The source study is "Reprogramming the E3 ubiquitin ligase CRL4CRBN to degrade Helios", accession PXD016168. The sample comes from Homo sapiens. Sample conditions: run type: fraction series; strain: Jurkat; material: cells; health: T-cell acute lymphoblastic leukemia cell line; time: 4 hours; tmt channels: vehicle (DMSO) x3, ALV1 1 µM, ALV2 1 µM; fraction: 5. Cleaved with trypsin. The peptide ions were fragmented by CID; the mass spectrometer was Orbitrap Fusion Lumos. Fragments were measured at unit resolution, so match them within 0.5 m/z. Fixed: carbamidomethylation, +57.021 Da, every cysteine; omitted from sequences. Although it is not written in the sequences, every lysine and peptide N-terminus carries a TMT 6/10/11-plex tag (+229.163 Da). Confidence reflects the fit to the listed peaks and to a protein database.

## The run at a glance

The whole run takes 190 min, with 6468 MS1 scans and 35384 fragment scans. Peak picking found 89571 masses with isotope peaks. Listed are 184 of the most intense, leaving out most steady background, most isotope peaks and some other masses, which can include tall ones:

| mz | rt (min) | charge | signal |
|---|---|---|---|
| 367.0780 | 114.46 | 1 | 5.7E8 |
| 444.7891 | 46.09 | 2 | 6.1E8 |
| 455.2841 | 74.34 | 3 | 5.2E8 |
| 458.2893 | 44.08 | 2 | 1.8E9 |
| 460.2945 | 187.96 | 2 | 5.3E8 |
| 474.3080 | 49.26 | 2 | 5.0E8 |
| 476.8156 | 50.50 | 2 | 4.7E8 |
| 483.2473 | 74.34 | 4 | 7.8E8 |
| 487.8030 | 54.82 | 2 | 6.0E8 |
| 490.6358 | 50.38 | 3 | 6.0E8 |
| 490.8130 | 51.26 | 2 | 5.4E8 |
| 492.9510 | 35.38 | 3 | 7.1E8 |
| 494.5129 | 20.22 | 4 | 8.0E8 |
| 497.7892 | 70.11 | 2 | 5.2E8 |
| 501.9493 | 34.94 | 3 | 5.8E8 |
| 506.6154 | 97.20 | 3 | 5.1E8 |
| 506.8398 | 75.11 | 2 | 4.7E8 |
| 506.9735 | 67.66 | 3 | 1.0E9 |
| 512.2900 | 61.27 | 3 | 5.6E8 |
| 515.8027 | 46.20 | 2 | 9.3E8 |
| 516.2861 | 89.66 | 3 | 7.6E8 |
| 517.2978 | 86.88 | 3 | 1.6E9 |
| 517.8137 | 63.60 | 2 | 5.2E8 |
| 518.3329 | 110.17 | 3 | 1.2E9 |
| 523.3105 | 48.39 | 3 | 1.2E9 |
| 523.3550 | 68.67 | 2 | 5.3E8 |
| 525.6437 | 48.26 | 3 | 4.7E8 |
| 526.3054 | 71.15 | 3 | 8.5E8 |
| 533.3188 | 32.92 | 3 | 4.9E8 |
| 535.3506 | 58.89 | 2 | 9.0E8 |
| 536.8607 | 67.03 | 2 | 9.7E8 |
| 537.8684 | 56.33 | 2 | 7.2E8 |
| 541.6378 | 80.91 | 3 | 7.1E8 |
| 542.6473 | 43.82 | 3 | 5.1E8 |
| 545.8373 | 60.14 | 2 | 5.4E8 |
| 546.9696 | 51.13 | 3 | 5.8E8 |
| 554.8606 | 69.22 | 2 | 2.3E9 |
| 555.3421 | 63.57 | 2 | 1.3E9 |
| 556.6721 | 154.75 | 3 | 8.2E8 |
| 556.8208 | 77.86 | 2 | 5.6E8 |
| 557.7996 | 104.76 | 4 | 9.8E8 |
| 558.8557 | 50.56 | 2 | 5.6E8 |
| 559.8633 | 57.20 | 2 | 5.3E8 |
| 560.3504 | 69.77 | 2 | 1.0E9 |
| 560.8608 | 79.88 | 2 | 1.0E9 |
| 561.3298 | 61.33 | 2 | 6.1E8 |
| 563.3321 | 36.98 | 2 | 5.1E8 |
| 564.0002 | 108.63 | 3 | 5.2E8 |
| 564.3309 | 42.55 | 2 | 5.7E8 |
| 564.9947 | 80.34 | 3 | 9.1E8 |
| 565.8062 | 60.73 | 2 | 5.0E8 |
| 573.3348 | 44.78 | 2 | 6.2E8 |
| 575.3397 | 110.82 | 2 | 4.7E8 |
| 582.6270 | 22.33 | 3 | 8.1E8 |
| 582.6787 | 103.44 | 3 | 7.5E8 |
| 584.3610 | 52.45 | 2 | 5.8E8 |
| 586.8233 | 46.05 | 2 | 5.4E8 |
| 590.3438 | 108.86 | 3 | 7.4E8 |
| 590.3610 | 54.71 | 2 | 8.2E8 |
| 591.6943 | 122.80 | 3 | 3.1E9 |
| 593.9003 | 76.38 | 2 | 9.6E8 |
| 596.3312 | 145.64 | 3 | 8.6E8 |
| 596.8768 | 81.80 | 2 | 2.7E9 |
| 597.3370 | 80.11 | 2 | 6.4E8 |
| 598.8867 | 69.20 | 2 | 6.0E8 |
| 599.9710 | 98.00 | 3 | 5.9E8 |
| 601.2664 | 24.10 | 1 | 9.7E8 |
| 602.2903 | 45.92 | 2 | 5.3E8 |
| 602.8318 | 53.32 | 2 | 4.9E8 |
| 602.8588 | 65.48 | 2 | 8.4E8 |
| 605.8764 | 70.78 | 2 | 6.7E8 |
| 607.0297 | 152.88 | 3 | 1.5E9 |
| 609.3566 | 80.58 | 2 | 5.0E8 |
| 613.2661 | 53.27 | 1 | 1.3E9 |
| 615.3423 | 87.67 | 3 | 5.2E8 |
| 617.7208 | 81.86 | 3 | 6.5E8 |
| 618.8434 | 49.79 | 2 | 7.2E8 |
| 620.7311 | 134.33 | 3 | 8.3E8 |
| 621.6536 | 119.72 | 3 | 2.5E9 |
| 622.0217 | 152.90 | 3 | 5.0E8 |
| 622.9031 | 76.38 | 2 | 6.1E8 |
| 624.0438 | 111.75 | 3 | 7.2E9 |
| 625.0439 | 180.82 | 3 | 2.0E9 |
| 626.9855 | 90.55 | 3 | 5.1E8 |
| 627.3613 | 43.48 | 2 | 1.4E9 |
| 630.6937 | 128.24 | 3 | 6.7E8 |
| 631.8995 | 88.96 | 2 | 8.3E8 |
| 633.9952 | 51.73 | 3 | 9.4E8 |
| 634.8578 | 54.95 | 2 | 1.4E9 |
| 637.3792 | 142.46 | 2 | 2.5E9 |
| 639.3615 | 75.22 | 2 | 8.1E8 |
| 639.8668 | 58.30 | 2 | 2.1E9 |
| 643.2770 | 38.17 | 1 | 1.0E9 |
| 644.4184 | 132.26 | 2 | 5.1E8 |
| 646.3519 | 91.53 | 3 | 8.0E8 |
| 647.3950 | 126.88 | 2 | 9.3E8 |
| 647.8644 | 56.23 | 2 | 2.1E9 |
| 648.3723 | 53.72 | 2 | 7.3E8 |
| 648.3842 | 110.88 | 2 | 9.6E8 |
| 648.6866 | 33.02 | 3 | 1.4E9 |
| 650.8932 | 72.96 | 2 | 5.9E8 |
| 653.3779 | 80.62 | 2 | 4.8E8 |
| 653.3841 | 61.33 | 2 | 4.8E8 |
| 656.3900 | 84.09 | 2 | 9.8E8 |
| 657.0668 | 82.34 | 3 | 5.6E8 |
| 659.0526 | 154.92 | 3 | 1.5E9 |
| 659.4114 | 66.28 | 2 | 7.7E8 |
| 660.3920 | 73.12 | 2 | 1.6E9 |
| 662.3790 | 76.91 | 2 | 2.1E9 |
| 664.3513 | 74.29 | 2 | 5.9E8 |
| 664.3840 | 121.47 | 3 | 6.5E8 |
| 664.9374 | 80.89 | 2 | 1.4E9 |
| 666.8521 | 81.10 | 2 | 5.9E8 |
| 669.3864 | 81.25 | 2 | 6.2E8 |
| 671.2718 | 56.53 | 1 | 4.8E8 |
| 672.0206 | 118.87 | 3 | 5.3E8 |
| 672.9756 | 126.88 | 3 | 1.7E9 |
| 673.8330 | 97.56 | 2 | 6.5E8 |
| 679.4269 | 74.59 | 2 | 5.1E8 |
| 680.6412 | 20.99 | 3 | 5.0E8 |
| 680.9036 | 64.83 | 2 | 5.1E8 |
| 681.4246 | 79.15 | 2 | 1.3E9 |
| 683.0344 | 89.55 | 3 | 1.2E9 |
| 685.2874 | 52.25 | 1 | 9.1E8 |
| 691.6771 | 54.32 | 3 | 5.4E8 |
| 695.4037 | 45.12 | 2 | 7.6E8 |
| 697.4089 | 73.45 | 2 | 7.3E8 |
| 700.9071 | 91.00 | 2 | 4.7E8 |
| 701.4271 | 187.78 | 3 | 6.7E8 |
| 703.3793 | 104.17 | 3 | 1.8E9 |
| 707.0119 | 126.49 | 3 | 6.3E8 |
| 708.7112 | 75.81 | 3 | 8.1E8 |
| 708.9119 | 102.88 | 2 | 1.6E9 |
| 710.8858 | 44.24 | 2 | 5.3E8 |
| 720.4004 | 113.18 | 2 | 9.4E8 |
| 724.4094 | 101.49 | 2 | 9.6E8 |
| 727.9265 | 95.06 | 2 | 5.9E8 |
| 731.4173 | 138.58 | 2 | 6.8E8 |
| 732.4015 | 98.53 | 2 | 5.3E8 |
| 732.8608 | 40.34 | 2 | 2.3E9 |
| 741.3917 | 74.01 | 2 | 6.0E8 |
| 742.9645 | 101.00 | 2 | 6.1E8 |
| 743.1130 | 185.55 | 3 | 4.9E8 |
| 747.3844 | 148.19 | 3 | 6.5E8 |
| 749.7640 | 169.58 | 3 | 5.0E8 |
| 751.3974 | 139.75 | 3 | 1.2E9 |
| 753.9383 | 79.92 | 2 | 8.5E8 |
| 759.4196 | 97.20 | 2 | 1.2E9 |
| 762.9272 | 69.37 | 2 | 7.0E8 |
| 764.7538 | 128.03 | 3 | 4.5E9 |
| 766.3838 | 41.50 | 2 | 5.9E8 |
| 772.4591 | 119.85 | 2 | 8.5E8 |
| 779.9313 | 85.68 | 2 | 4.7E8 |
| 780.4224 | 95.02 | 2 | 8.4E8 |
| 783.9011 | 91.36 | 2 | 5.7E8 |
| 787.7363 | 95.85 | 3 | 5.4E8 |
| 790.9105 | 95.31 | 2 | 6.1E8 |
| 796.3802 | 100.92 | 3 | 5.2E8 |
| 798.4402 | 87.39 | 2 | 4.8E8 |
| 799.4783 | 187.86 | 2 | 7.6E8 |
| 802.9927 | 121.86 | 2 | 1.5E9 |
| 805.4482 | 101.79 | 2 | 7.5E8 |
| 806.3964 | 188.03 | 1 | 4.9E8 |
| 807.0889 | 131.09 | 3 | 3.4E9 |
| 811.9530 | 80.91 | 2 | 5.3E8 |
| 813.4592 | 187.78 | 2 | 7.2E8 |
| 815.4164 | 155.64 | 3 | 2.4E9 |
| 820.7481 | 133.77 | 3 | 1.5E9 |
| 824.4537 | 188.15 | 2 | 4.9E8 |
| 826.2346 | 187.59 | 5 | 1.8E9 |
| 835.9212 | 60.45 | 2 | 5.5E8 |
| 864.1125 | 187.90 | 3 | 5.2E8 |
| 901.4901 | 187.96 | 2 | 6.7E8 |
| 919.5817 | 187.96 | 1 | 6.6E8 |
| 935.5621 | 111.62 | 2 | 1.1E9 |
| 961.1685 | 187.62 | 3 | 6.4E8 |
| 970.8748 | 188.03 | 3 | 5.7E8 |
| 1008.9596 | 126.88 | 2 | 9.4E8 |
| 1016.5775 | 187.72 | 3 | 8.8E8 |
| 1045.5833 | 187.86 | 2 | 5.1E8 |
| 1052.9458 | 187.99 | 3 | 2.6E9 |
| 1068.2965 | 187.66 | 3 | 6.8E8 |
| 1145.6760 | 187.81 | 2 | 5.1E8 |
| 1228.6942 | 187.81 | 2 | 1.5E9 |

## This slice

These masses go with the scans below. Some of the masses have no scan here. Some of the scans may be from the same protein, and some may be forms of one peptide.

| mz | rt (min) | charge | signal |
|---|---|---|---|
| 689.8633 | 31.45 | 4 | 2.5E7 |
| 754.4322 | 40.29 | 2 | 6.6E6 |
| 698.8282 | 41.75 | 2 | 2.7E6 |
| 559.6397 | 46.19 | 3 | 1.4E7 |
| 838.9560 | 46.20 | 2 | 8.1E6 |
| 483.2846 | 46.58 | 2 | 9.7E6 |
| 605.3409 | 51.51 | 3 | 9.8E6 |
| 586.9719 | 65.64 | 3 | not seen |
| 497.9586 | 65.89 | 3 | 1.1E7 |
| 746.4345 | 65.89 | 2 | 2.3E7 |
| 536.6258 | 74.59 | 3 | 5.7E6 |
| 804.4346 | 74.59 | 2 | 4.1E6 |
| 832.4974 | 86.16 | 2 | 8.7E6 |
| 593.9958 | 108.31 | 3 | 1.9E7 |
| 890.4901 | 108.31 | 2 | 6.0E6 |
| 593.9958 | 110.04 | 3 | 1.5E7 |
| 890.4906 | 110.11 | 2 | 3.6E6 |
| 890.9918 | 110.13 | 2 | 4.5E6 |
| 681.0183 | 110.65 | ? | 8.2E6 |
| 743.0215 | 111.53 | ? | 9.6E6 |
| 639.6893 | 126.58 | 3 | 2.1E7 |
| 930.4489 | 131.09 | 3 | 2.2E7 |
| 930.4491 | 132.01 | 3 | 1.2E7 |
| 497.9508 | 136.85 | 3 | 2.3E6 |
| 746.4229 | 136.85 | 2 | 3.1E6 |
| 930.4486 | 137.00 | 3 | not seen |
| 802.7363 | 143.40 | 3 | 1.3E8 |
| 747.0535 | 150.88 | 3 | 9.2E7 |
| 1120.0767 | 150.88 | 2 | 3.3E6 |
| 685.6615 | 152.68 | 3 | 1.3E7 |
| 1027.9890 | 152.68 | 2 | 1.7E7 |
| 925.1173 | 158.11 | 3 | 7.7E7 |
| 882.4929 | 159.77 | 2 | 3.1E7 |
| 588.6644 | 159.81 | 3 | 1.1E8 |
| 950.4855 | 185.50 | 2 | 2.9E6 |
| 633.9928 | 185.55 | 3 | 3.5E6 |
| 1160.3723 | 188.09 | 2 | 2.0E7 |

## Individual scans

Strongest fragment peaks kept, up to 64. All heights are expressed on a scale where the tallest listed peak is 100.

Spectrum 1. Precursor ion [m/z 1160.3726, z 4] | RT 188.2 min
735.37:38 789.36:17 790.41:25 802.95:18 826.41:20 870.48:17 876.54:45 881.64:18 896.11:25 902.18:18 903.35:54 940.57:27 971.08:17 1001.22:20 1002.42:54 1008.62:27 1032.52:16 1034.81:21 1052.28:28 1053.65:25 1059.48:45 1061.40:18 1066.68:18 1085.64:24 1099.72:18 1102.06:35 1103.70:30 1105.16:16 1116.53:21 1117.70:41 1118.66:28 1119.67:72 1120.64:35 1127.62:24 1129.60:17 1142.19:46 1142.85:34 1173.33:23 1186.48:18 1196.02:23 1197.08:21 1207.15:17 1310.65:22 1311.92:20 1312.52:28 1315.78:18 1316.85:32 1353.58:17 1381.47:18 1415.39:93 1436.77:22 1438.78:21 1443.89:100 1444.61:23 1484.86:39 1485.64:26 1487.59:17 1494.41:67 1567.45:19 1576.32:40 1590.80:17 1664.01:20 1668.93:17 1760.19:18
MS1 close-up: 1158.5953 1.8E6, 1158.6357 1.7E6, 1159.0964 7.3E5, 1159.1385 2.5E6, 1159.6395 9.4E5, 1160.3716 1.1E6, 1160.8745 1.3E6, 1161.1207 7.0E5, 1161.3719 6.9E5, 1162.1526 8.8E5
Putative peptide: LAELNSYVPVTAYTGPLVEDFLSGFQVVVLTNTPLEDQLR selected as M+1, strong
Protein: Ubiquitin-like modifier-activating enzyme 1 (UBA1, P22314)
Peak annotations: 870.48 = y7 | 1085.64 = y9 | 1186.48 = y10 | 1008.62 = y18++ | 1196.02 = y21++ | 1310.65 = y23++ | 1415.39 = y25++ | 1443.89 = y26++ | 1494.41 = y27++ | 1576.32 = y28++ | 1760.19 = y32++ | 1119.67 = b8 | 1315.78 = b10 | 1311.92 = b22++ | 1120.64 = b8 13C

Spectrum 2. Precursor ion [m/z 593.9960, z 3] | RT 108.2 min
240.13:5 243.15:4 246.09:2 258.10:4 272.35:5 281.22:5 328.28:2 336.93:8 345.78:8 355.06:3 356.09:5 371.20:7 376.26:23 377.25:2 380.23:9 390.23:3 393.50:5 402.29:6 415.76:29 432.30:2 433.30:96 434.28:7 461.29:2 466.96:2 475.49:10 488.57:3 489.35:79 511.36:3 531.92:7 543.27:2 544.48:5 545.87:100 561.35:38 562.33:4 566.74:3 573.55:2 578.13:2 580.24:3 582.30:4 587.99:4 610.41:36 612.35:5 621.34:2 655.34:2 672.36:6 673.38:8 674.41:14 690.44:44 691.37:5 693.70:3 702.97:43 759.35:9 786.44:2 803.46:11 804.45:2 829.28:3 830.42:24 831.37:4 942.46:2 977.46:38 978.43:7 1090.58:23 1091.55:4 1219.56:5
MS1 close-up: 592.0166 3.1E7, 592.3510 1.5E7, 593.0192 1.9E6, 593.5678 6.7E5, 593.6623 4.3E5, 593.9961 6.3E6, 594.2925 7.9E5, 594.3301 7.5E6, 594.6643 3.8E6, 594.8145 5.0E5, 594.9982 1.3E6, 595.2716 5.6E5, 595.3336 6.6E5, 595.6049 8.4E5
Putative peptide: GPEVM(+15.99)AFIEQGK, very strong
Protein: Tyrosine-protein kinase ZAP-70 (ZAP70, P43403)
Peak annotations: 376.26 = y1 | 433.30 = y2 | 561.35 = y3 | 281.22 = y3++ | 690.44 = y4 | 345.78 = y4++ | 803.46 = y5 | 402.29 = y5++ | 475.49 = y6++ | 511.36 = y7++ | 612.35 = b4 | 759.35 = b5 | 380.23 = b5++ | 830.42 = b6 | 415.76 = b6++ | 977.46 = b7 | 489.35 = b7++ | 1090.58 = b8 | 545.87 = b8++ | 1219.56 = b9 | 610.41 = b9++ | 674.41 = b10++ | 702.97 = b11++ | 672.36 = y4-H2O | 673.38 = y4-NH3 | 786.44 = y5-NH3 | 377.25 = y1 13C | 434.28 = y2 13C | 562.33 = y3 13C | 691.37 = y4 13C | 804.45 = y5 13C | 831.37 = b6 13C | 978.43 = b7 13C | 1091.55 = b8 13C

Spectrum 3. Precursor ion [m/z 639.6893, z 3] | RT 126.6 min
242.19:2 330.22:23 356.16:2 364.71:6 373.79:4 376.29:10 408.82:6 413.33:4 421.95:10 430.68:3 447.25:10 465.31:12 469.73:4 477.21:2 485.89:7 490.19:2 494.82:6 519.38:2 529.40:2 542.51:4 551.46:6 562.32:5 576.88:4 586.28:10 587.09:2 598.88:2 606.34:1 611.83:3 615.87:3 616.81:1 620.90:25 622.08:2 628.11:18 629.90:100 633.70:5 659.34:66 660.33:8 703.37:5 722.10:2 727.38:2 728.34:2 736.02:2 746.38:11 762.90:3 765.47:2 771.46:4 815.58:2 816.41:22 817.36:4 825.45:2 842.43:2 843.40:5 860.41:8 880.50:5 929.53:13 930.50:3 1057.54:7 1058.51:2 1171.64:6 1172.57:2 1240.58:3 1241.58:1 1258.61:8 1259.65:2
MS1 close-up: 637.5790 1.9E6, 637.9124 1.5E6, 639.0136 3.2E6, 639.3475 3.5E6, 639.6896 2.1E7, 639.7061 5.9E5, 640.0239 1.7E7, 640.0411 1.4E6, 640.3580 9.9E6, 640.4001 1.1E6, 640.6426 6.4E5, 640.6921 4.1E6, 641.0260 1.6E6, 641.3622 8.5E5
Putative peptide: CLEAILQNSPDAK, very strong
Protein: Ras-related GTP-binding protein A (RRAGA, Q7L523) (or a close relative)
Peak annotations: 376.29 = y1 | 447.25 = y2 | 562.32 = y3 | 659.34 = y4 | 330.22 = y4++ | 746.38 = y5 | 373.79 = y5++ | 860.41 = y6 | 430.68 = y6++ | 494.82 = y7++ | 551.46 = y8++ | 703.37 = b4 | 816.41 = b5 | 929.53 = b6 | 465.31 = b6++ | 1057.54 = b7 | 529.40 = b7++ | 1171.64 = b8 | 586.28 = b8++ | 1258.61 = b9 | 629.90 = b9++ | 771.46 = b12++ | 728.34 = y5-H2O | 842.43 = y6-H2O | 843.40 = y6-NH3 | 421.95 = y6-H2O++ | 1240.58 = b9-H2O | 620.90 = b9-H2O++ | 660.33 = y4 13C | 817.36 = b5 13C | 930.50 = b6 13C | 1058.51 = b7 13C | 1172.57 = b8 13C | 1259.65 = b9 13C

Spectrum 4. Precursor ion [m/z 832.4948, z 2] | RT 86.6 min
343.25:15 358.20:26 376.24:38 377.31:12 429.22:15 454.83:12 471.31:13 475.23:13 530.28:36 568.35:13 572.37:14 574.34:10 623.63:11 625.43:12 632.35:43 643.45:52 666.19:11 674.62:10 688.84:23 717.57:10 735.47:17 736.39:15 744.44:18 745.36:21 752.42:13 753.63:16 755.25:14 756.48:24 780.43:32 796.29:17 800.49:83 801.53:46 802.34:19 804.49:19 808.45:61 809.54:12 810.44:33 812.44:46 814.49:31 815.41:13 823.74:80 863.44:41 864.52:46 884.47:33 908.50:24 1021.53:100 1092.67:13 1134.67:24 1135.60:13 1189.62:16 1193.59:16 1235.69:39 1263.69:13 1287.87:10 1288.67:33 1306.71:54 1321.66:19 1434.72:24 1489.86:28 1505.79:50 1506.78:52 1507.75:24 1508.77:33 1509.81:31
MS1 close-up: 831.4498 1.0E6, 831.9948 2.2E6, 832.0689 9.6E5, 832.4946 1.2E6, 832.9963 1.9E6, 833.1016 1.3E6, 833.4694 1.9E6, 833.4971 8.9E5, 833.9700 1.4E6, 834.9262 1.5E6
Putative peptide: QATLHQLNQILR, very strong
Protein: Mediator of RNA polymerase II transcription subunit 14 (MED14, O60244)
Peak annotations: 756.48 = y6 | 884.47 = y7 | 1021.53 = y8 | 1134.67 = y9 | 1235.69 = y10 | 1306.71 = y11 | 358.20 = b1 | 429.22 = b2 | 530.28 = b3 | 780.43 = b5 | 908.50 = b6 | 454.83 = b6++ | 1263.69 = b9 | 632.35 = b9++ | 688.84 = b10++ | 1489.86 = b11 | 752.42 = a5 | 625.43 = b4-H2O or y5-H2O | 643.45 = y5 or b4 | 823.74 = precursor-H2O++

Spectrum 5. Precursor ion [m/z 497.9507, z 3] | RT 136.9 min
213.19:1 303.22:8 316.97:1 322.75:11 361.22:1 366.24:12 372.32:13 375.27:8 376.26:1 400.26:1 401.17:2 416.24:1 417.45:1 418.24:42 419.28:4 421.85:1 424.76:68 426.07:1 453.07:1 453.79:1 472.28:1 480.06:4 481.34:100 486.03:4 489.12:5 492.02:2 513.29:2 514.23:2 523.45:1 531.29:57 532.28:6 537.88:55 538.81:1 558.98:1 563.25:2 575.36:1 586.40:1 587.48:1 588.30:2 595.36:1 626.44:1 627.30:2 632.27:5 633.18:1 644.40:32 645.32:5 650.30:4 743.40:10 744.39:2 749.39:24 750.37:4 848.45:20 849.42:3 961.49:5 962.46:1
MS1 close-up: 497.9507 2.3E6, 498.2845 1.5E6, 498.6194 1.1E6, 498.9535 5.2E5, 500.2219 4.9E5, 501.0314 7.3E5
Putative peptide: DFASVVLLDQR, very strong
Protein: Isoform 2 of ATP-dependent DNA helicase DDX11 (DDX11, Q96FC9-2) (or a close relative)
Peak annotations: 303.22 = y2 | 418.24 = y3 | 531.29 = y4 | 644.40 = y5 | 322.75 = y5++ | 743.40 = y6 | 372.32 = y6++ | 563.25 = b3 | 650.30 = b4 | 749.39 = b5 | 375.27 = b5++ | 848.45 = b6 | 424.76 = b6++ | 961.49 = b7 | 481.34 = b7++ | 537.88 = b8++ | 401.17 = y3-NH3 | 514.23 = y4-NH3 | 632.27 = b4-H2O | 366.24 = b5-H2O++ | 419.28 = y3 13C | 532.28 = y4 13C | 633.18 = b4-H2O 13C | 645.32 = y5 13C | 744.39 = y6 13C | 750.37 = b5 13C | 849.42 = b6 13C | 962.46 = b7 13C

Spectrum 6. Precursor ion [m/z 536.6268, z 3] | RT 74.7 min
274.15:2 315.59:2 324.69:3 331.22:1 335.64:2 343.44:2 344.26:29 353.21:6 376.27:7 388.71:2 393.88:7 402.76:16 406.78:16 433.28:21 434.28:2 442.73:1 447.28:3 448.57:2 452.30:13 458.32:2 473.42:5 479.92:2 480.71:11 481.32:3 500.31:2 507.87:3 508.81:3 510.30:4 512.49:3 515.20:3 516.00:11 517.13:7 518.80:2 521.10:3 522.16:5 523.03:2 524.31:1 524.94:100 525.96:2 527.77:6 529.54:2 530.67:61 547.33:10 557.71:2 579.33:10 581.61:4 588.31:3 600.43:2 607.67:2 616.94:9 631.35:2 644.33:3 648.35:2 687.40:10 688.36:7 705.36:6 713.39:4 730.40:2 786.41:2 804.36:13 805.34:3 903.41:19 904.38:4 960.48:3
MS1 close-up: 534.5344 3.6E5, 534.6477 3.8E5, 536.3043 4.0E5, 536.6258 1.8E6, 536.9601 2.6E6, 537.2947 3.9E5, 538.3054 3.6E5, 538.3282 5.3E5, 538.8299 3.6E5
Putative peptide: EVWCVGTNGK, very strong
Protein: E3 ubiquitin-protein ligase TRIM41 (TRIM41, Q8WV44)
Peak annotations: 376.27 = y1 | 433.28 = y2 | 547.33 = y3 | 648.35 = y4 | 324.69 = y4++ | 705.36 = y5 | 353.21 = y5++ | 402.76 = y6++ | 644.33 = b3 | 903.41 = b5 | 452.30 = b5++ | 960.48 = b6 | 480.71 = b6++ | 588.31 = b8++ | 616.94 = b9++ | 687.40 = y5-H2O | 344.26 = y5-H2O++ | 579.33 = b8-H2O++ | 804.36 = b4 or y6 | 530.67 = precursor-H2O+++ | 434.28 = y2 13C | 904.38 = b5 13C

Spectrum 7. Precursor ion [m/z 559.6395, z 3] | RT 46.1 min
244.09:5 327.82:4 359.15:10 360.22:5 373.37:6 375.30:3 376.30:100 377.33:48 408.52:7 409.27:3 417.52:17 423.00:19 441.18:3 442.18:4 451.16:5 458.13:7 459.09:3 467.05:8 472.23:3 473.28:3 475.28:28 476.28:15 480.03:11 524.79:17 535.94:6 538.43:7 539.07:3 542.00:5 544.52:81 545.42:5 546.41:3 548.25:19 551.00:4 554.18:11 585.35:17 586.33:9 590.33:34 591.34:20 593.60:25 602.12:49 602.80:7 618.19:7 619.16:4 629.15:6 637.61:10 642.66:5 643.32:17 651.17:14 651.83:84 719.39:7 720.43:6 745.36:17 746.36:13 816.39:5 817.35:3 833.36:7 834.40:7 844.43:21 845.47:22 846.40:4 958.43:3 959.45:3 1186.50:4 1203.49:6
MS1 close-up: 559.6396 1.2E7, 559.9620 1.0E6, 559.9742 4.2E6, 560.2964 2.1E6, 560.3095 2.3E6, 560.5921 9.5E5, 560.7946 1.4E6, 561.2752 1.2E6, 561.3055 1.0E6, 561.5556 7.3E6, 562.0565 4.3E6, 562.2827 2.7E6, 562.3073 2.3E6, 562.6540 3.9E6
Putative peptide: QNLCVNEDVK, very strong
Protein: Isoform 2 of ATP-dependent DNA helicase DDX11 (DDX11, Q96FC9-2) (or a close relative)
Peak annotations: 376.30 = y1 | 475.28 = y2 | 590.33 = y3 | 719.39 = y4 | 833.36 = y5 | 417.52 = y5++ | 472.23 = b2 | 585.35 = b3 | 745.36 = b4 | 844.43 = b5 | 423.00 = b5++ | 958.43 = b6 | 480.03 = b6++ | 544.52 = b7++ | 602.12 = b8++ | 359.15 = y1-NH3 | 651.17 = b9++ or y9-H2O++

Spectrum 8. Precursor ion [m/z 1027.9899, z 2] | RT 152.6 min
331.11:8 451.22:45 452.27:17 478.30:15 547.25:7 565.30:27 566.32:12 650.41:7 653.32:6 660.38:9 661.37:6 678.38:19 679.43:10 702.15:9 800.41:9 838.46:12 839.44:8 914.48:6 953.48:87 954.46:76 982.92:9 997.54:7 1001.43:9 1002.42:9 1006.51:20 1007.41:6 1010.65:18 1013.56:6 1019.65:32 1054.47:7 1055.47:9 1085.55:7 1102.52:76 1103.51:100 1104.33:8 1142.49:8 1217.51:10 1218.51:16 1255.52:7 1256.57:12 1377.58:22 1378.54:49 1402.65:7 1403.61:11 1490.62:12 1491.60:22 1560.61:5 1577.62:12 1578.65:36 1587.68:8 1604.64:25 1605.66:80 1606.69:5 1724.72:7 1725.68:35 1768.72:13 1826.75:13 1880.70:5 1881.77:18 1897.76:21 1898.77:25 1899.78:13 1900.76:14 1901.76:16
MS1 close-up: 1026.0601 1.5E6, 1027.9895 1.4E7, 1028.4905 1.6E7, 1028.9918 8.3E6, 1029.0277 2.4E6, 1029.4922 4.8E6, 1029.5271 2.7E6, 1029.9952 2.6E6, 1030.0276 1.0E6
Putative peptide: TFSICDTSNFSDYIR, very strong
Protein: Ubiquitin-like modifier-activating enzyme 1 (UBA1, P22314)
Peak annotations: 451.22 = y3 | 566.32 = y4 | 653.32 = y5 | 800.41 = y6 | 914.48 = y7 | 1001.43 = y8 | 1102.52 = y9 | 1217.51 = y10 | 1377.58 = y11 | 1490.62 = y12 | 1577.62 = y13 | 1724.72 = y14 | 331.11 = b1 | 478.30 = b2 | 565.30 = b3 | 678.38 = b4 | 838.46 = b5 | 953.48 = b6 | 1054.47 = b7 | 1255.52 = b9 | 1402.65 = b10 | 1604.64 = b12 | 1880.70 = b14 | 1085.55 = y9-NH3 | 1560.61 = y13-NH3 | 547.25 = b3-H2O | 660.38 = b4-H2O | 1587.68 = b12-NH3 | 650.41 = a4 | 452.27 = y3 13C | 679.43 = b4 13C | 839.44 = b5 13C

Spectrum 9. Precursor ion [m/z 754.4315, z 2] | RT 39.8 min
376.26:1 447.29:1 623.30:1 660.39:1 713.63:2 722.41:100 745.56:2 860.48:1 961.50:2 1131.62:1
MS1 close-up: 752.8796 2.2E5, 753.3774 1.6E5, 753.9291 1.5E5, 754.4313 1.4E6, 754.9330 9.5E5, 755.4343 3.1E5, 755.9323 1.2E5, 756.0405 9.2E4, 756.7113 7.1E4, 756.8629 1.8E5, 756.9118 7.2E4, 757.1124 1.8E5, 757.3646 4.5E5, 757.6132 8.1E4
Putative peptide: M(+15.99)GITAENVAK, strong
Protein: Acetyl-CoA acetyltransferase, cytosolic (ACAT2, Q9BWD1)
Peak annotations: 376.26 = y1 | 447.29 = y2 | 660.39 = y4 | 860.48 = y6 | 961.50 = y7 | 1131.62 = y9

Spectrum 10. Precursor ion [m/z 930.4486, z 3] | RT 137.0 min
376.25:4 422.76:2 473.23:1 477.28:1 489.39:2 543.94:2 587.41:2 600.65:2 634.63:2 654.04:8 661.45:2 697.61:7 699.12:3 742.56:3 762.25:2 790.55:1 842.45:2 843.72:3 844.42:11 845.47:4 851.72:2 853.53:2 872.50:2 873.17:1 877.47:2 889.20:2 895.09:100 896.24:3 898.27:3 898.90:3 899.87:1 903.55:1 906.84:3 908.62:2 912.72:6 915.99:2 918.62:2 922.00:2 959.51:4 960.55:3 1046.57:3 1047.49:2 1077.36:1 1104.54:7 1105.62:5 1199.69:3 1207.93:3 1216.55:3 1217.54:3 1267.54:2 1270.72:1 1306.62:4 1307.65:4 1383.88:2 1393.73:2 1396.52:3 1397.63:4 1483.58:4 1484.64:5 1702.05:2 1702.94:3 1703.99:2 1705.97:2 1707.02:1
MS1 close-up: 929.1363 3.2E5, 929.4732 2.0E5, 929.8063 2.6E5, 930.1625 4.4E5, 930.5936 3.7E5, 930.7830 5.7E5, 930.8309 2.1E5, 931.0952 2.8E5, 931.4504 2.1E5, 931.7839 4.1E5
Putative peptide: PMPM(+15.99)DTSVYESPYSDPEELK, weak; PM(+15.99)PMDTSVYESPYSDPEELK, weak
Protein: Tyrosine-protein kinase ZAP-70 (ZAP70, P43403)
Peak annotations (top candidate): 376.25 = y1 | 844.42 = y5 | 422.76 = y5++ | 959.51 = y6 | 1046.57 = y7 | 1306.62 = y9 | 654.04 = y9++ | 1393.73 = y10 | 697.61 = y10++ | 1104.54 = b8 | 1267.54 = b9 | 1396.52 = b10 | 1483.58 = b11 | 742.56 = b11++ | 906.84 = b14-H2O++ | 845.47 = y5 13C | 960.55 = y6 13C | 1047.49 = y7 13C | 1105.62 = b8 13C | 1307.65 = y9 13C

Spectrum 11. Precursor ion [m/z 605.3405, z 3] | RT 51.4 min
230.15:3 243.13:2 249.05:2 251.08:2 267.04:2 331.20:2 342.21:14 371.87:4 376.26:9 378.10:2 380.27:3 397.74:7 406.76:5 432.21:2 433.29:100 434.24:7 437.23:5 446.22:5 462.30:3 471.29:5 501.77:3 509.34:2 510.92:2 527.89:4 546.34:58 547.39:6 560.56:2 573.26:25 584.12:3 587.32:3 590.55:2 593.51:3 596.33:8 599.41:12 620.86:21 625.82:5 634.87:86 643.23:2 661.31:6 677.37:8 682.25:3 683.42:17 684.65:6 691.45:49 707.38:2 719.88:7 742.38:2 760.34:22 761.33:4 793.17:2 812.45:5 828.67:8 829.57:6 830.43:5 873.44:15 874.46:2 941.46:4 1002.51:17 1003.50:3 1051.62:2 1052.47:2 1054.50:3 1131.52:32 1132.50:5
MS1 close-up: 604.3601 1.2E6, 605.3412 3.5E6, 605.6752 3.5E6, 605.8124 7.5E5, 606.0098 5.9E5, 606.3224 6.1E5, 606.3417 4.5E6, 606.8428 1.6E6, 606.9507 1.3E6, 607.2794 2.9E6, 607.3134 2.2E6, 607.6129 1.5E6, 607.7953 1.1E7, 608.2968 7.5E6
Putative peptide: TDNTVIEEHLGK, very strong
Protein: Ribosomal protein uL30-like (RPL7L1, Q6DKI1)
Peak annotations: 376.26 = y1 | 433.29 = y2 | 546.34 = y3 | 683.42 = y4 | 342.21 = y4++ | 812.45 = y5 | 406.76 = y5++ | 941.46 = y6 | 471.29 = y6++ | 1054.50 = y7 | 527.89 = y7++ | 331.20 = b1 | 446.22 = b2 | 661.31 = b4 | 760.34 = b5 | 873.44 = b6 | 437.23 = b6++ | 1002.51 = b7 | 501.77 = b7++ | 1131.52 = b8 | 634.87 = b9++ | 691.45 = b10++ | 719.88 = b11++ | 599.41 = precursor-H2O+++ | 434.24 = y2 13C | 547.39 = y3 13C | 761.33 = b5 13C | 874.46 = b6 13C | 1003.50 = b7 13C | 1132.50 = b8 13C

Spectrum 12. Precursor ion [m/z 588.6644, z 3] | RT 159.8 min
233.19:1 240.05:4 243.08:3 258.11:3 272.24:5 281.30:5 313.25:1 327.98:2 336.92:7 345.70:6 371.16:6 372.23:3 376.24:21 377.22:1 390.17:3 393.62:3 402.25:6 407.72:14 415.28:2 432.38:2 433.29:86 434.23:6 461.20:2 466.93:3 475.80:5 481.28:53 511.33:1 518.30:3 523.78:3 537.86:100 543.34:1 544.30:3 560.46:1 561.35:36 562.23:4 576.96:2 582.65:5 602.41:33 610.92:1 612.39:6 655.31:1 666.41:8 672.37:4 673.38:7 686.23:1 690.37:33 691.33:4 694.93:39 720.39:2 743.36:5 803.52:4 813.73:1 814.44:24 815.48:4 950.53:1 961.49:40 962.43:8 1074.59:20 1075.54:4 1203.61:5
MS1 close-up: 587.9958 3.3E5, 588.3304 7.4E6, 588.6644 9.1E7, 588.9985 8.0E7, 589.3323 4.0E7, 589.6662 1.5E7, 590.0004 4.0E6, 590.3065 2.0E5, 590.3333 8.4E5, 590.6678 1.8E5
Relative to scan 2, this peptide measures about 15.99 Da lighter. The peaks in common include scan 2's y2, y3, y3++, y4, y4++, y5, y5++ and y6++. Moved by the same mass, divided by the ion's charge: scan 2's b5 to 743.36, b6 to 814.44, b6++ to 407.72, b7 to 961.49, b7++ to 481.28.
Putative peptide: GPEVMAFIEQGK, very strong
Protein: Tyrosine-protein kinase ZAP-70 (ZAP70, P43403)
Peak annotations: 376.24 = y1 | 433.29 = y2 | 561.35 = y3 | 281.30 = y3++ | 690.37 = y4 | 345.70 = y4++ | 803.52 = y5 | 402.25 = y5++ | 950.53 = y6 | 475.80 = y6++ | 612.39 = b4 | 743.36 = b5 | 814.44 = b6 | 407.72 = b6++ | 961.49 = b7 | 481.28 = b7++ | 1074.59 = b8 | 537.86 = b8++ | 1203.61 = b9 | 602.41 = b9++ | 666.41 = b10++ | 694.93 = b11++ | 544.30 = y3-NH3 | 672.37 = y4-H2O | 673.38 = y4-NH3 | 377.22 = y1 13C | 434.23 = y2 13C | 562.23 = y3 13C | 691.33 = y4 13C | 815.48 = b6 13C | 962.43 = b7 13C | 1075.54 = b8 13C

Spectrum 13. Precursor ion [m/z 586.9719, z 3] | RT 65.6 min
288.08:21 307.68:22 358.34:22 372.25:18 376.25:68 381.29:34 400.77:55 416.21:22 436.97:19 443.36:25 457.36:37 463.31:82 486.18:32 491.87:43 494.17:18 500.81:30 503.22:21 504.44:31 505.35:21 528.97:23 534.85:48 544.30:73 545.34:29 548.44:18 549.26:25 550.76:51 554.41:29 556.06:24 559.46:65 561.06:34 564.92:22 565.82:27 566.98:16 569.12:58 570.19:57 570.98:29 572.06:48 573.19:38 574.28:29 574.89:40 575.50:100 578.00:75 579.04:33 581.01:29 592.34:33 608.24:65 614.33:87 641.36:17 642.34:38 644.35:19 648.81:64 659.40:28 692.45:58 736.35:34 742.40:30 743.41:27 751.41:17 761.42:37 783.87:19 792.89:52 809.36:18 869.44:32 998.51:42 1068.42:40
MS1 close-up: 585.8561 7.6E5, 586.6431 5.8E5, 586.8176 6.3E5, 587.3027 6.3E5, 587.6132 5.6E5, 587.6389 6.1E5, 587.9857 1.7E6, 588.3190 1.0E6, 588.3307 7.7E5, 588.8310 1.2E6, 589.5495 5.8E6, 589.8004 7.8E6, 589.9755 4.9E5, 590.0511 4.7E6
Putative peptide: QQQFEN(-17.03)LDQQLR, moderate
Protein: Sorting nexin-2 (SNX2, O60749), if the peptide is right
Peak annotations: 288.08 = y2 | 416.21 = y3 | 544.30 = y4 | 659.40 = y5 | 869.44 = y7 | 998.51 = y8 | 358.34 = b1 | 486.18 = b2 | 614.33 = b3 | 761.42 = b4 | 494.17 = b6++ | 550.76 = b7++ | 608.24 = b8++ | 736.35 = b10++ | 792.89 = b11++ | 641.36 = y5-H2O | 783.87 = b11-H2O++ | 581.01 = precursor-H2O+++ | 545.34 = y4 13C

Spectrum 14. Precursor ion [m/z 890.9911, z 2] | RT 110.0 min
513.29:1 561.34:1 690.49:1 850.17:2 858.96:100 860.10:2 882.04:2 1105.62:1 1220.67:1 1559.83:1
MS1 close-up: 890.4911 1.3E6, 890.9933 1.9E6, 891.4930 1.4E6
Putative peptide: GPEVM(+15.99)AFIEQGK selected as M+1, strong
Protein: Tyrosine-protein kinase ZAP-70 (ZAP70, P43403)
Peak annotations: 561.34 = y3 | 690.49 = y4 | 513.29 = b3

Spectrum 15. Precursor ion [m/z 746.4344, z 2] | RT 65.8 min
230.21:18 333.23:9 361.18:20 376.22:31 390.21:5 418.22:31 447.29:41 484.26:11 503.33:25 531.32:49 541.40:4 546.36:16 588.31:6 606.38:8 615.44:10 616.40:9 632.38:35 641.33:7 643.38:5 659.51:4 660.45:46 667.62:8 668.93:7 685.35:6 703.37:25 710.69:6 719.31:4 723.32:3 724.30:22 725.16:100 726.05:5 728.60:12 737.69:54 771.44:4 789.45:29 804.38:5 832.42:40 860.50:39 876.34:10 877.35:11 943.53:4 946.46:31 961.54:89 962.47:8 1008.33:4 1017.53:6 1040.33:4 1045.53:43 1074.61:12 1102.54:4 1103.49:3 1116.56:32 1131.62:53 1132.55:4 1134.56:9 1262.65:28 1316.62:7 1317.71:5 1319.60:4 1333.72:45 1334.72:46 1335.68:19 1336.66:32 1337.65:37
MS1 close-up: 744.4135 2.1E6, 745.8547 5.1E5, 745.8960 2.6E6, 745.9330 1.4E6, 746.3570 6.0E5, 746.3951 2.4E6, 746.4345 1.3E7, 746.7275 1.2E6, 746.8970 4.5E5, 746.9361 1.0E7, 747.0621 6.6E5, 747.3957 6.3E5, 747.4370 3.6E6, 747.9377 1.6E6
Relative to scan 9, this peptide measures about 15.99 Da lighter. Shared peaks include scan 9's y1, y2, y4, y6, y7 and y9.
Putative peptide: MGITAENVAK, very strong
Protein: Acetyl-CoA acetyltransferase, cytosolic (ACAT2, Q9BWD1)
Peak annotations: 376.22 = y1 | 447.29 = y2 | 546.36 = y3 | 660.45 = y4 | 789.45 = y5 | 860.50 = y6 | 961.54 = y7 | 1074.61 = y8 | 1131.62 = y9 | 361.18 = b1 | 418.22 = b2 | 531.32 = b3 | 632.38 = b4 | 703.37 = b5 | 832.42 = b6 | 946.46 = b7 | 1045.53 = b8 | 1116.56 = b9 | 643.38 = y4-NH3 | 771.44 = y5-H2O | 943.53 = y7-H2O | 685.35 = b5-H2O | 333.23 = a1 | 390.21 = a2 | 503.33 = a3 | 804.38 = a6 | 1017.53 = a8 | 737.69 = precursor-H2O++ | 962.47 = y7 13C | 1132.55 = y9 13C

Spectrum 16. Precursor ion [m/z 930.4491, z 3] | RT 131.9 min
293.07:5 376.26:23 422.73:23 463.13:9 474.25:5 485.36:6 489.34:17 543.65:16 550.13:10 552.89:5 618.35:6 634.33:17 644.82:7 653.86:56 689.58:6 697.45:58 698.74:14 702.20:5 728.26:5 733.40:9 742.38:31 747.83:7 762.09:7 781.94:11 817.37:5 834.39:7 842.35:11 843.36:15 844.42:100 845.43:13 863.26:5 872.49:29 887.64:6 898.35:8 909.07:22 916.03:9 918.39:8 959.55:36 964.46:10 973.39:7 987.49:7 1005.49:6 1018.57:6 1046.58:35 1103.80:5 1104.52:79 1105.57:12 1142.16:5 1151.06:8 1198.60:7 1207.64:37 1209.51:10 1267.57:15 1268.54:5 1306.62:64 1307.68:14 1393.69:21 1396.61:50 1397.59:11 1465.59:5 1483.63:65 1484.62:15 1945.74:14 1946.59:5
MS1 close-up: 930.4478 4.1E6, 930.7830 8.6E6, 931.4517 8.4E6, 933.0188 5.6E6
Putative peptide: PM(+15.99)PMDTSVYESPYSDPEELK, moderate; PMPM(+15.99)DTSVYESPYSDPEELK, very weak
Protein: Tyrosine-protein kinase ZAP-70 (ZAP70, P43403)
Peak annotations (top candidate): 376.26 = y1 | 489.34 = y2 | 618.35 = y3 | 844.42 = y5 | 422.73 = y5++ | 959.55 = y6 | 1046.58 = y7 | 1209.51 = y8 | 1306.62 = y9 | 653.86 = y9++ | 1393.69 = y10 | 697.45 = y10++ | 762.09 = y11++ | 843.36 = y12++ | 474.25 = b2 | 702.20 = b4 | 817.37 = b5 | 918.39 = b6 | 1005.49 = b7 | 1104.52 = b8 | 552.89 = b8++ | 1267.57 = b9 | 634.33 = b9++ | 1396.61 = b10 | 698.74 = b10++ | 1483.63 = b11 | 742.38 = b11++ | 872.49 = b13++ | 916.03 = b14++ | 1945.74 = b15 | 973.39 = b15++ | 1151.06 = b18++ | 1207.64 = b19++ | 834.39 = y12-H2O++ | 1465.59 = b11-H2O | 733.40 = b11-H2O++ | 781.94 = b12-H2O++ | 964.46 = b15-H2O++ | 1142.16 = b18-H2O++ | 1198.60 = b19-H2O++ | 845.43 = y5 13C | 1105.57 = b8 13C | 1268.54 = b9 13C | 1307.68 = y9 13C | 1397.59 = b10 13C | 1484.62 = b11 13C | 1946.59 = b15 13C

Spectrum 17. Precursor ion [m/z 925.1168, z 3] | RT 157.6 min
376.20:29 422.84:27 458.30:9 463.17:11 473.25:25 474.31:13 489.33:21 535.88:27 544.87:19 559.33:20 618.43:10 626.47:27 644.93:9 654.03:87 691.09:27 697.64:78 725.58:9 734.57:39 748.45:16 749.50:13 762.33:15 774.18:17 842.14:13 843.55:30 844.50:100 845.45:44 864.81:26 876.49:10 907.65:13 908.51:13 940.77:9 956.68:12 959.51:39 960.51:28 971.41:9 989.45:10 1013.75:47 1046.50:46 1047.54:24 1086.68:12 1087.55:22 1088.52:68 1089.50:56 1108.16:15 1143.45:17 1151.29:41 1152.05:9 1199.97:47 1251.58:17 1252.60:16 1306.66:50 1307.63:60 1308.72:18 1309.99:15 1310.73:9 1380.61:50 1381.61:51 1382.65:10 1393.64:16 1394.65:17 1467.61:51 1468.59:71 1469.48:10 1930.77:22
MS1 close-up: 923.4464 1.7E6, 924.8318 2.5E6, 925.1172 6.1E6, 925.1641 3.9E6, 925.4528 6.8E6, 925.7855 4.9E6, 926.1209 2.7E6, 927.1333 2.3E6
Putative peptide: PMPMDTSVYESPYSDPEELK, very strong
Protein: Tyrosine-protein kinase ZAP-70 (ZAP70, P43403)
Peak annotations: 376.20 = y1 | 489.33 = y2 | 618.43 = y3 | 844.50 = y5 | 422.84 = y5++ | 959.51 = y6 | 1046.50 = y7 | 1306.66 = y9 | 654.03 = y9++ | 1393.64 = y10 | 697.64 = y10++ | 762.33 = y11++ | 843.55 = y12++ | 458.30 = b2 | 989.45 = b7 | 1088.52 = b8 | 544.87 = b8++ | 1251.58 = b9 | 626.47 = b9++ | 1380.61 = b10 | 691.09 = b10++ | 1467.61 = b11 | 734.57 = b11++ | 864.81 = b13++ | 1013.75 = b16++ | 1143.45 = b18++ | 1199.97 = b19++ | 971.41 = b7-H2O | 725.58 = b11-H2O++ | 956.68 = b15-H2O++ | 845.45 = y5 13C | 960.51 = y6 13C | 1047.54 = y7 13C | 1089.50 = b8 13C | 1252.60 = b9 13C | 1381.61 = b10 13C

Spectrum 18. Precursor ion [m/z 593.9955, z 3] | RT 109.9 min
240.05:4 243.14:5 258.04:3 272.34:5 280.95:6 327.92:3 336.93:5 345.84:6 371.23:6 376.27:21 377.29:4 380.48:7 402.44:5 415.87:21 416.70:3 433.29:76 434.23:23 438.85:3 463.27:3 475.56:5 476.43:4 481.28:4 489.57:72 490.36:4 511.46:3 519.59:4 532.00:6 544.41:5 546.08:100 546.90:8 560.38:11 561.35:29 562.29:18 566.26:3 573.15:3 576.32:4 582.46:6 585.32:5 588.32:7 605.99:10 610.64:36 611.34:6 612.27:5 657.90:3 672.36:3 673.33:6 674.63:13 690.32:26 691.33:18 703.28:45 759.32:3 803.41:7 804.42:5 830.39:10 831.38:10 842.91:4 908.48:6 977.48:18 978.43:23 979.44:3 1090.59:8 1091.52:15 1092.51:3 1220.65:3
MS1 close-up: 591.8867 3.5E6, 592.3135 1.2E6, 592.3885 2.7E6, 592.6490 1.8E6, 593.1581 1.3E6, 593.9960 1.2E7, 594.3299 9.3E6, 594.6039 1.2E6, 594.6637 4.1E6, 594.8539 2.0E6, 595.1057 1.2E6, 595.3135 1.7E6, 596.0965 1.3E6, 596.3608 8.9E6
Same precursor as scan 2, but 2 min later. The peaks in common include that scan's b10++, b11++, y1, y2, y3, y4, y5 and y7++.
Putative peptide: GPEVM(+15.99)AFIEQGK, very strong
Protein: Tyrosine-protein kinase ZAP-70 (ZAP70, P43403)
Peak annotations: 376.27 = y1 | 433.29 = y2 | 561.35 = y3 | 690.32 = y4 | 803.41 = y5 | 511.46 = y7++ | 759.32 = b5 | 830.39 = b6 | 415.87 = b6++ | 977.48 = b7 | 489.57 = b7++ | 1090.59 = b8 | 546.08 = b8++ | 610.64 = b9++ | 674.63 = b10++ | 703.28 = b11++ | 544.41 = y3-NH3 | 672.36 = y4-H2O | 673.33 = y4-NH3 | 377.29 = y1 13C | 434.23 = y2 13C | 804.42 = y5 13C

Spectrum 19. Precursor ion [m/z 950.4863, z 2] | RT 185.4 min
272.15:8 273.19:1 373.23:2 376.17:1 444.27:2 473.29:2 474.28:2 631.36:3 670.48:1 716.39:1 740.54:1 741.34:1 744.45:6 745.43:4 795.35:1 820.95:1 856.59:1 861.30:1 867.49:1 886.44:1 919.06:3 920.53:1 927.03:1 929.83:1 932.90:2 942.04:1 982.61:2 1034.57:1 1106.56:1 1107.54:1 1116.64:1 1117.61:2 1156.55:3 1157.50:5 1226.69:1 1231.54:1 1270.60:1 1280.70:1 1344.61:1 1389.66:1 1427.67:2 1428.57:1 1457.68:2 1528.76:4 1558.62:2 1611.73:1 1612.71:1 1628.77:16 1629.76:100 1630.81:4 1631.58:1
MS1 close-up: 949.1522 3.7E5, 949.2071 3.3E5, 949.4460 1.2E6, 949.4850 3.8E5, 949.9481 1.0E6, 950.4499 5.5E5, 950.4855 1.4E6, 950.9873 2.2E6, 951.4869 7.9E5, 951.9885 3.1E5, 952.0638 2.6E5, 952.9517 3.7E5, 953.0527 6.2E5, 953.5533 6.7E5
Putative peptide: LCQLPFQYFSDPR, strong
Protein: S phase cyclin A-associated protein in the endoplasmic reticulum (SCAPER, Q9BY12)
Peak annotations: 272.15 = y2 | 474.28 = y4 | 1156.55 = y9 | 631.36 = b3 | 744.45 = b4 | 1116.64 = b7 | 1628.77 = b11

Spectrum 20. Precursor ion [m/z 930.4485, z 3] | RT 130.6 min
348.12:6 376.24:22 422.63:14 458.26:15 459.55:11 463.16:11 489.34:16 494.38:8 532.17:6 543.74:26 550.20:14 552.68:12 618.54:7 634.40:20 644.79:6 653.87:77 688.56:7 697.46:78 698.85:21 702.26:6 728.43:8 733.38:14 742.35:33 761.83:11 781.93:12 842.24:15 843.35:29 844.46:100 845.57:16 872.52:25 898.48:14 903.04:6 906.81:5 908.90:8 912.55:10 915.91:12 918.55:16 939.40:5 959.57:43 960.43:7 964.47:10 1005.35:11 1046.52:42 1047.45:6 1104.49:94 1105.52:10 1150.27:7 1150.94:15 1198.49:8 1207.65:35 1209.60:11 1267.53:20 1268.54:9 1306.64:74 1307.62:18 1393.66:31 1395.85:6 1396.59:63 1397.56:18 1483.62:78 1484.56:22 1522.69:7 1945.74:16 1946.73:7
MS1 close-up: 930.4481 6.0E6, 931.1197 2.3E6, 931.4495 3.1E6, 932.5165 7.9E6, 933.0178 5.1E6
Compared with scan 17, the neutral mass is about 16.00 Da heavier. The peaks in common include that scan's y6, y7, y9, y9++, y10, y10++, y11++ and y12++. Moved by the same mass, divided by the ion's charge: that scan's b7 to 1005.35, b8 to 1104.49, b8++ to 552.68, b9 to 1267.53, b9++ to 634.40.
Putative peptide: PMPM(+15.99)DTSVYESPYSDPEELK, moderate; PM(+15.99)PMDTSVYESPYSDPEELK, very weak
Protein: Tyrosine-protein kinase ZAP-70 (ZAP70, P43403)
Peak annotations (top candidate): 376.24 = y1 | 489.34 = y2 | 618.54 = y3 | 844.46 = y5 | 422.63 = y5++ | 959.57 = y6 | 1046.52 = y7 | 1209.60 = y8 | 1306.64 = y9 | 653.87 = y9++ | 1393.66 = y10 | 697.46 = y10++ | 1522.69 = y11 | 761.83 = y11++ | 843.35 = y12++ | 458.26 = b2 | 702.26 = b4 | 1005.35 = b7 | 1104.49 = b8 | 552.68 = b8++ | 1267.53 = b9 | 634.40 = b9++ | 1396.59 = b10 | 698.85 = b10++ | 1483.62 = b11 | 742.35 = b11++ | 872.52 = b13++ | 915.91 = b14++ | 1945.74 = b15 | 1150.94 = b18++ | 1207.65 = b19++ | 644.79 = y9-H2O++ | 688.56 = y10-H2O++ | 733.38 = b11-H2O++ | 781.93 = b12-H2O++ | 906.81 = b14-H2O++ | 964.47 = b15-H2O++ | 1198.49 = b19-H2O++ | 845.57 = y5 13C | 960.43 = y6 13C | 1047.45 = y7 13C | 1105.52 = b8 13C | 1268.54 = b9 13C | 1307.62 = y9 13C | 1397.56 = b10 13C | 1484.56 = b11 13C | 1946.73 = b15 13C

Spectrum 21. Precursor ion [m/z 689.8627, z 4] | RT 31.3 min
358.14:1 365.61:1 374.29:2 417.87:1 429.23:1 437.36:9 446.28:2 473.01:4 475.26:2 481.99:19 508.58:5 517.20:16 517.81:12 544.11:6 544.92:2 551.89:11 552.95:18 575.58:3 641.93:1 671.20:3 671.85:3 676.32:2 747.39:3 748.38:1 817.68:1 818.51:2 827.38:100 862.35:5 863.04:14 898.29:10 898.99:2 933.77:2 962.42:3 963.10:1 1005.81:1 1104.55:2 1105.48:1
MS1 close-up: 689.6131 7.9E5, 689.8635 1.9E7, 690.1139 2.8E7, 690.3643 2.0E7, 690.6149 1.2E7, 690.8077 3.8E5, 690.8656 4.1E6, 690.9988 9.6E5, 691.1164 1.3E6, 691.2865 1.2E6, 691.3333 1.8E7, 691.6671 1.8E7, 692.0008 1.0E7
Putative peptide: SSASNASGAAAPTLPAHPSTLTHPQR, strong
Protein: Tyrosine-protein kinase ZAP-70 (ZAP70, P43403)
Peak annotations: 827.38 = y15++ | 551.89 = y15+++ | 862.35 = y16++ | 575.58 = y16+++ | 898.29 = y17++ | 747.39 = b6 | 374.29 = b6++ | 446.28 = b8++ | 962.42 = b9 | 481.99 = b9++ | 517.20 = b10++ | 1104.55 = b11 | 552.95 = b11++ | 748.38 = b6 13C | 1105.48 = b11 13C

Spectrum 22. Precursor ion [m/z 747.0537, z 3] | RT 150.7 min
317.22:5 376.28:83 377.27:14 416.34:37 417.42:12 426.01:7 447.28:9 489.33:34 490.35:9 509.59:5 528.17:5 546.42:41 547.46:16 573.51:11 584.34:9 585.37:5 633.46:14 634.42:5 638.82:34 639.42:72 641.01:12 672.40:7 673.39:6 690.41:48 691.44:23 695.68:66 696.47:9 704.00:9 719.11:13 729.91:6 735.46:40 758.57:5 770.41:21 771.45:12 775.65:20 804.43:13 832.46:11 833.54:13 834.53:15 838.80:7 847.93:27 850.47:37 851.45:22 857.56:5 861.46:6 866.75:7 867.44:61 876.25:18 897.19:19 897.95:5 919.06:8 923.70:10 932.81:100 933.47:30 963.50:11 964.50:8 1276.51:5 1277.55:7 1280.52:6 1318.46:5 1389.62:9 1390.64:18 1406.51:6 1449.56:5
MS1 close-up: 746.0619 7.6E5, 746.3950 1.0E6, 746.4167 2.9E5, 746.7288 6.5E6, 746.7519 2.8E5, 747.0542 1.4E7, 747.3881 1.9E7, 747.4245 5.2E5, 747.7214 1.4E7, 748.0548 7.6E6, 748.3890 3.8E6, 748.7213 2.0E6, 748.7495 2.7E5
Putative peptide: SVPAWSCQMICGSGLK, very strong
Protein: Acetyl-CoA acetyltransferase, cytosolic (ACAT2, Q9BWD1)
Peak annotations: 376.28 = y1 | 489.33 = y2 | 546.42 = y3 | 633.46 = y4 | 690.41 = y5 | 850.47 = y6 | 963.50 = y7 | 735.46 = y11++ | 317.22 = b1 | 416.34 = b2 | 584.34 = b4 | 770.41 = b5 | 857.56 = b6 | 573.51 = b8++ | 1276.51 = b9 | 638.82 = b9++ | 1389.62 = b10 | 695.68 = b10++ | 775.65 = b11++ | 876.25 = b14++ | 932.81 = b15++ | 672.40 = y5-H2O | 832.46 = y6-H2O | 833.54 = y6-NH3 | 923.70 = b15-H2O++ | 377.27 = y1 13C | 417.42 = b2 13C | 490.35 = y2 13C | 547.46 = y3 13C | 634.42 = y4 13C | 691.44 = y5 13C | 771.45 = b5 13C | 851.45 = y6 13C | 964.50 = y7 13C

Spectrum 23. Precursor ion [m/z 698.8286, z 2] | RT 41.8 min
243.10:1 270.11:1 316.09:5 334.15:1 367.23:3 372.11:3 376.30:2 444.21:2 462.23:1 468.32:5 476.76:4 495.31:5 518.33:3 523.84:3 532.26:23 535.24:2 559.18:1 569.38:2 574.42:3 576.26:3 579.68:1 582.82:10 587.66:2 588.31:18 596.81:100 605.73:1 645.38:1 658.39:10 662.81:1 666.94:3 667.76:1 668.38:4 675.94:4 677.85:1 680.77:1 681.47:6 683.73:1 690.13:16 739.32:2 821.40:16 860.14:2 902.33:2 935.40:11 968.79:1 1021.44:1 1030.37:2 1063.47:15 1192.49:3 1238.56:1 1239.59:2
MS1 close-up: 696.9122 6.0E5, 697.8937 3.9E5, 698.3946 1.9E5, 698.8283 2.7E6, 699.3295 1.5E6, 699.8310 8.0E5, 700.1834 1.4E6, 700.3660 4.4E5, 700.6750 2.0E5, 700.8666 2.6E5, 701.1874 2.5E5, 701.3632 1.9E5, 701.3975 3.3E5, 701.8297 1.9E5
Putative peptide: HQYYNQEW, very strong
Protein: Ubiquitin-like modifier-activating enzyme 1 (UBA1, P22314)
Peak annotations: 334.15 = y2 | 462.23 = y3 | 576.26 = y4 | 739.32 = y5 | 902.33 = y6 | 367.23 = b1 | 495.31 = b2 | 658.39 = b3 | 821.40 = b4 | 935.40 = b5 | 468.32 = b5++ | 1063.47 = b6 | 532.26 = b6++ | 1192.49 = b7 | 596.81 = b7++ | 316.09 = y2-H2O | 444.21 = y3-H2O | 690.13 = precursor-H2O++

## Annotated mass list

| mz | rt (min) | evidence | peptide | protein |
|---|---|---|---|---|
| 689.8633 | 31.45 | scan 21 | SSASNASGAAAPTLPAHPSTLTHPQR | ZAP70 |
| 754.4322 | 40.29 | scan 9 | M(+15.99)GITAENVAK | ACAT2 |
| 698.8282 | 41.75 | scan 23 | HQYYNQEW | UBA1 |
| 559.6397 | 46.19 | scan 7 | QNLCVNEDVK | DDX11 (or a close relative) |
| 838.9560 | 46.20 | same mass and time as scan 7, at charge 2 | QNLCVNEDVK | DDX11 (or a close relative) |
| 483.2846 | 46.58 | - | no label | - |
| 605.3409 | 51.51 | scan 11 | TDNTVIEEHLGK | RPL7L1 |
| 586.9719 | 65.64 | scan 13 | QQQFEN(-17.03)LDQQLR (uncertain) | SNX2, if the peptide is right |
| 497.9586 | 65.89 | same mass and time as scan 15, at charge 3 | MGITAENVAK | ACAT2 |
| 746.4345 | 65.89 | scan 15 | MGITAENVAK | ACAT2 |
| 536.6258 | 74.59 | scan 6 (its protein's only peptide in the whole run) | EVWCVGTNGK | TRIM41 (rests on one peptide) |
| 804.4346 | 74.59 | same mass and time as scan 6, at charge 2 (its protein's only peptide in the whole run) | EVWCVGTNGK | TRIM41 (rests on one peptide) |
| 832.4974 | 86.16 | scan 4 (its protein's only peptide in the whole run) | QATLHQLNQILR | MED14 (rests on one peptide) |
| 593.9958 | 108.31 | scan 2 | GPEVM(+15.99)AFIEQGK | ZAP70 |
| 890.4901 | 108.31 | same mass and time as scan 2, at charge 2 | GPEVM(+15.99)AFIEQGK | ZAP70 |
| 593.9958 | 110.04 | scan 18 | GPEVM(+15.99)AFIEQGK | ZAP70 |
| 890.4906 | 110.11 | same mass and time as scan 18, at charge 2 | GPEVM(+15.99)AFIEQGK | ZAP70 |
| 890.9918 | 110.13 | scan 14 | GPEVM(+15.99)AFIEQGK selected as M+1 | ZAP70 |
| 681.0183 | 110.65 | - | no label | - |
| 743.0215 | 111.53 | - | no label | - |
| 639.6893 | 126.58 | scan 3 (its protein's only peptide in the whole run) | CLEAILQNSPDAK | RRAGA (or a close relative) (rests on one peptide) |
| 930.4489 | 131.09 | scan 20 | PMPM(+15.99)DTSVYESPYSDPEELK (site uncertain) | ZAP70 |
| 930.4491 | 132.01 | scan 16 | PM(+15.99)PMDTSVYESPYSDPEELK (site uncertain) | ZAP70 |
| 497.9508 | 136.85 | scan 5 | DFASVVLLDQR | DDX11 (or a close relative) |
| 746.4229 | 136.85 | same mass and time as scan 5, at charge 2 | DFASVVLLDQR | DDX11 (or a close relative) |
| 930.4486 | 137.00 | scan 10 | PMPM(+15.99)DTSVYESPYSDPEELK (site uncertain) | ZAP70 |
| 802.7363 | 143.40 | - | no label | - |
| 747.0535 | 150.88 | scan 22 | SVPAWSCQMICGSGLK | ACAT2 |
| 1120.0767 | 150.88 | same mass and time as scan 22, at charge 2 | SVPAWSCQMICGSGLK | ACAT2 |
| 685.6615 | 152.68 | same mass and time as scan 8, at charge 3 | TFSICDTSNFSDYIR | UBA1 |
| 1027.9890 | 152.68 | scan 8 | TFSICDTSNFSDYIR | UBA1 |
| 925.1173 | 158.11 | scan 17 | PMPMDTSVYESPYSDPEELK | ZAP70 |
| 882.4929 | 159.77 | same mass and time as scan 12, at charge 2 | GPEVMAFIEQGK | ZAP70 |
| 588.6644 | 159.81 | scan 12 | GPEVMAFIEQGK | ZAP70 |
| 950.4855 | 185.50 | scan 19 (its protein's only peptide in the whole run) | LCQLPFQYFSDPR | SCAPER (rests on one peptide) |
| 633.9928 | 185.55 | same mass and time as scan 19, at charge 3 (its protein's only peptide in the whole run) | LCQLPFQYFSDPR | SCAPER (rests on one peptide) |
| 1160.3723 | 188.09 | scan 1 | LAELNSYVPVTAYTGPLVEDFLSGFQVVVLTNTPLEDQLR selected as M+1 | UBA1 |

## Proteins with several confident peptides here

- Scans 1, 8 and 23: 3 peptides of Ubiquitin-like modifier-activating enzyme 1 (UBA1, P22314). These scans cover residues 135-174, 274-288 and 945-952 of its 1058 residues.
- Scans 2, 10, 12, 14, 16, 17, 18, 20 and 21: 3 peptides of Tyrosine-protein kinase ZAP-70 (ZAP70, P43403). These scans cover residues 257-282, 307-326 and 545-556 of its 619 residues.
- Scans 5 and 7: 2 peptides of Isoform 2 of ATP-dependent DNA helicase DDX11 (DDX11, Q96FC9-2). These scans cover residues 264-273 and 854-864 of its 906 residues. Each could also come from a close relative.
- Scans 9, 15 and 22: 2 peptides of Acetyl-CoA acetyltransferase, cytosolic (ACAT2, Q9BWD1). These scans cover residues 82-97 and 160-169 of its 397 residues.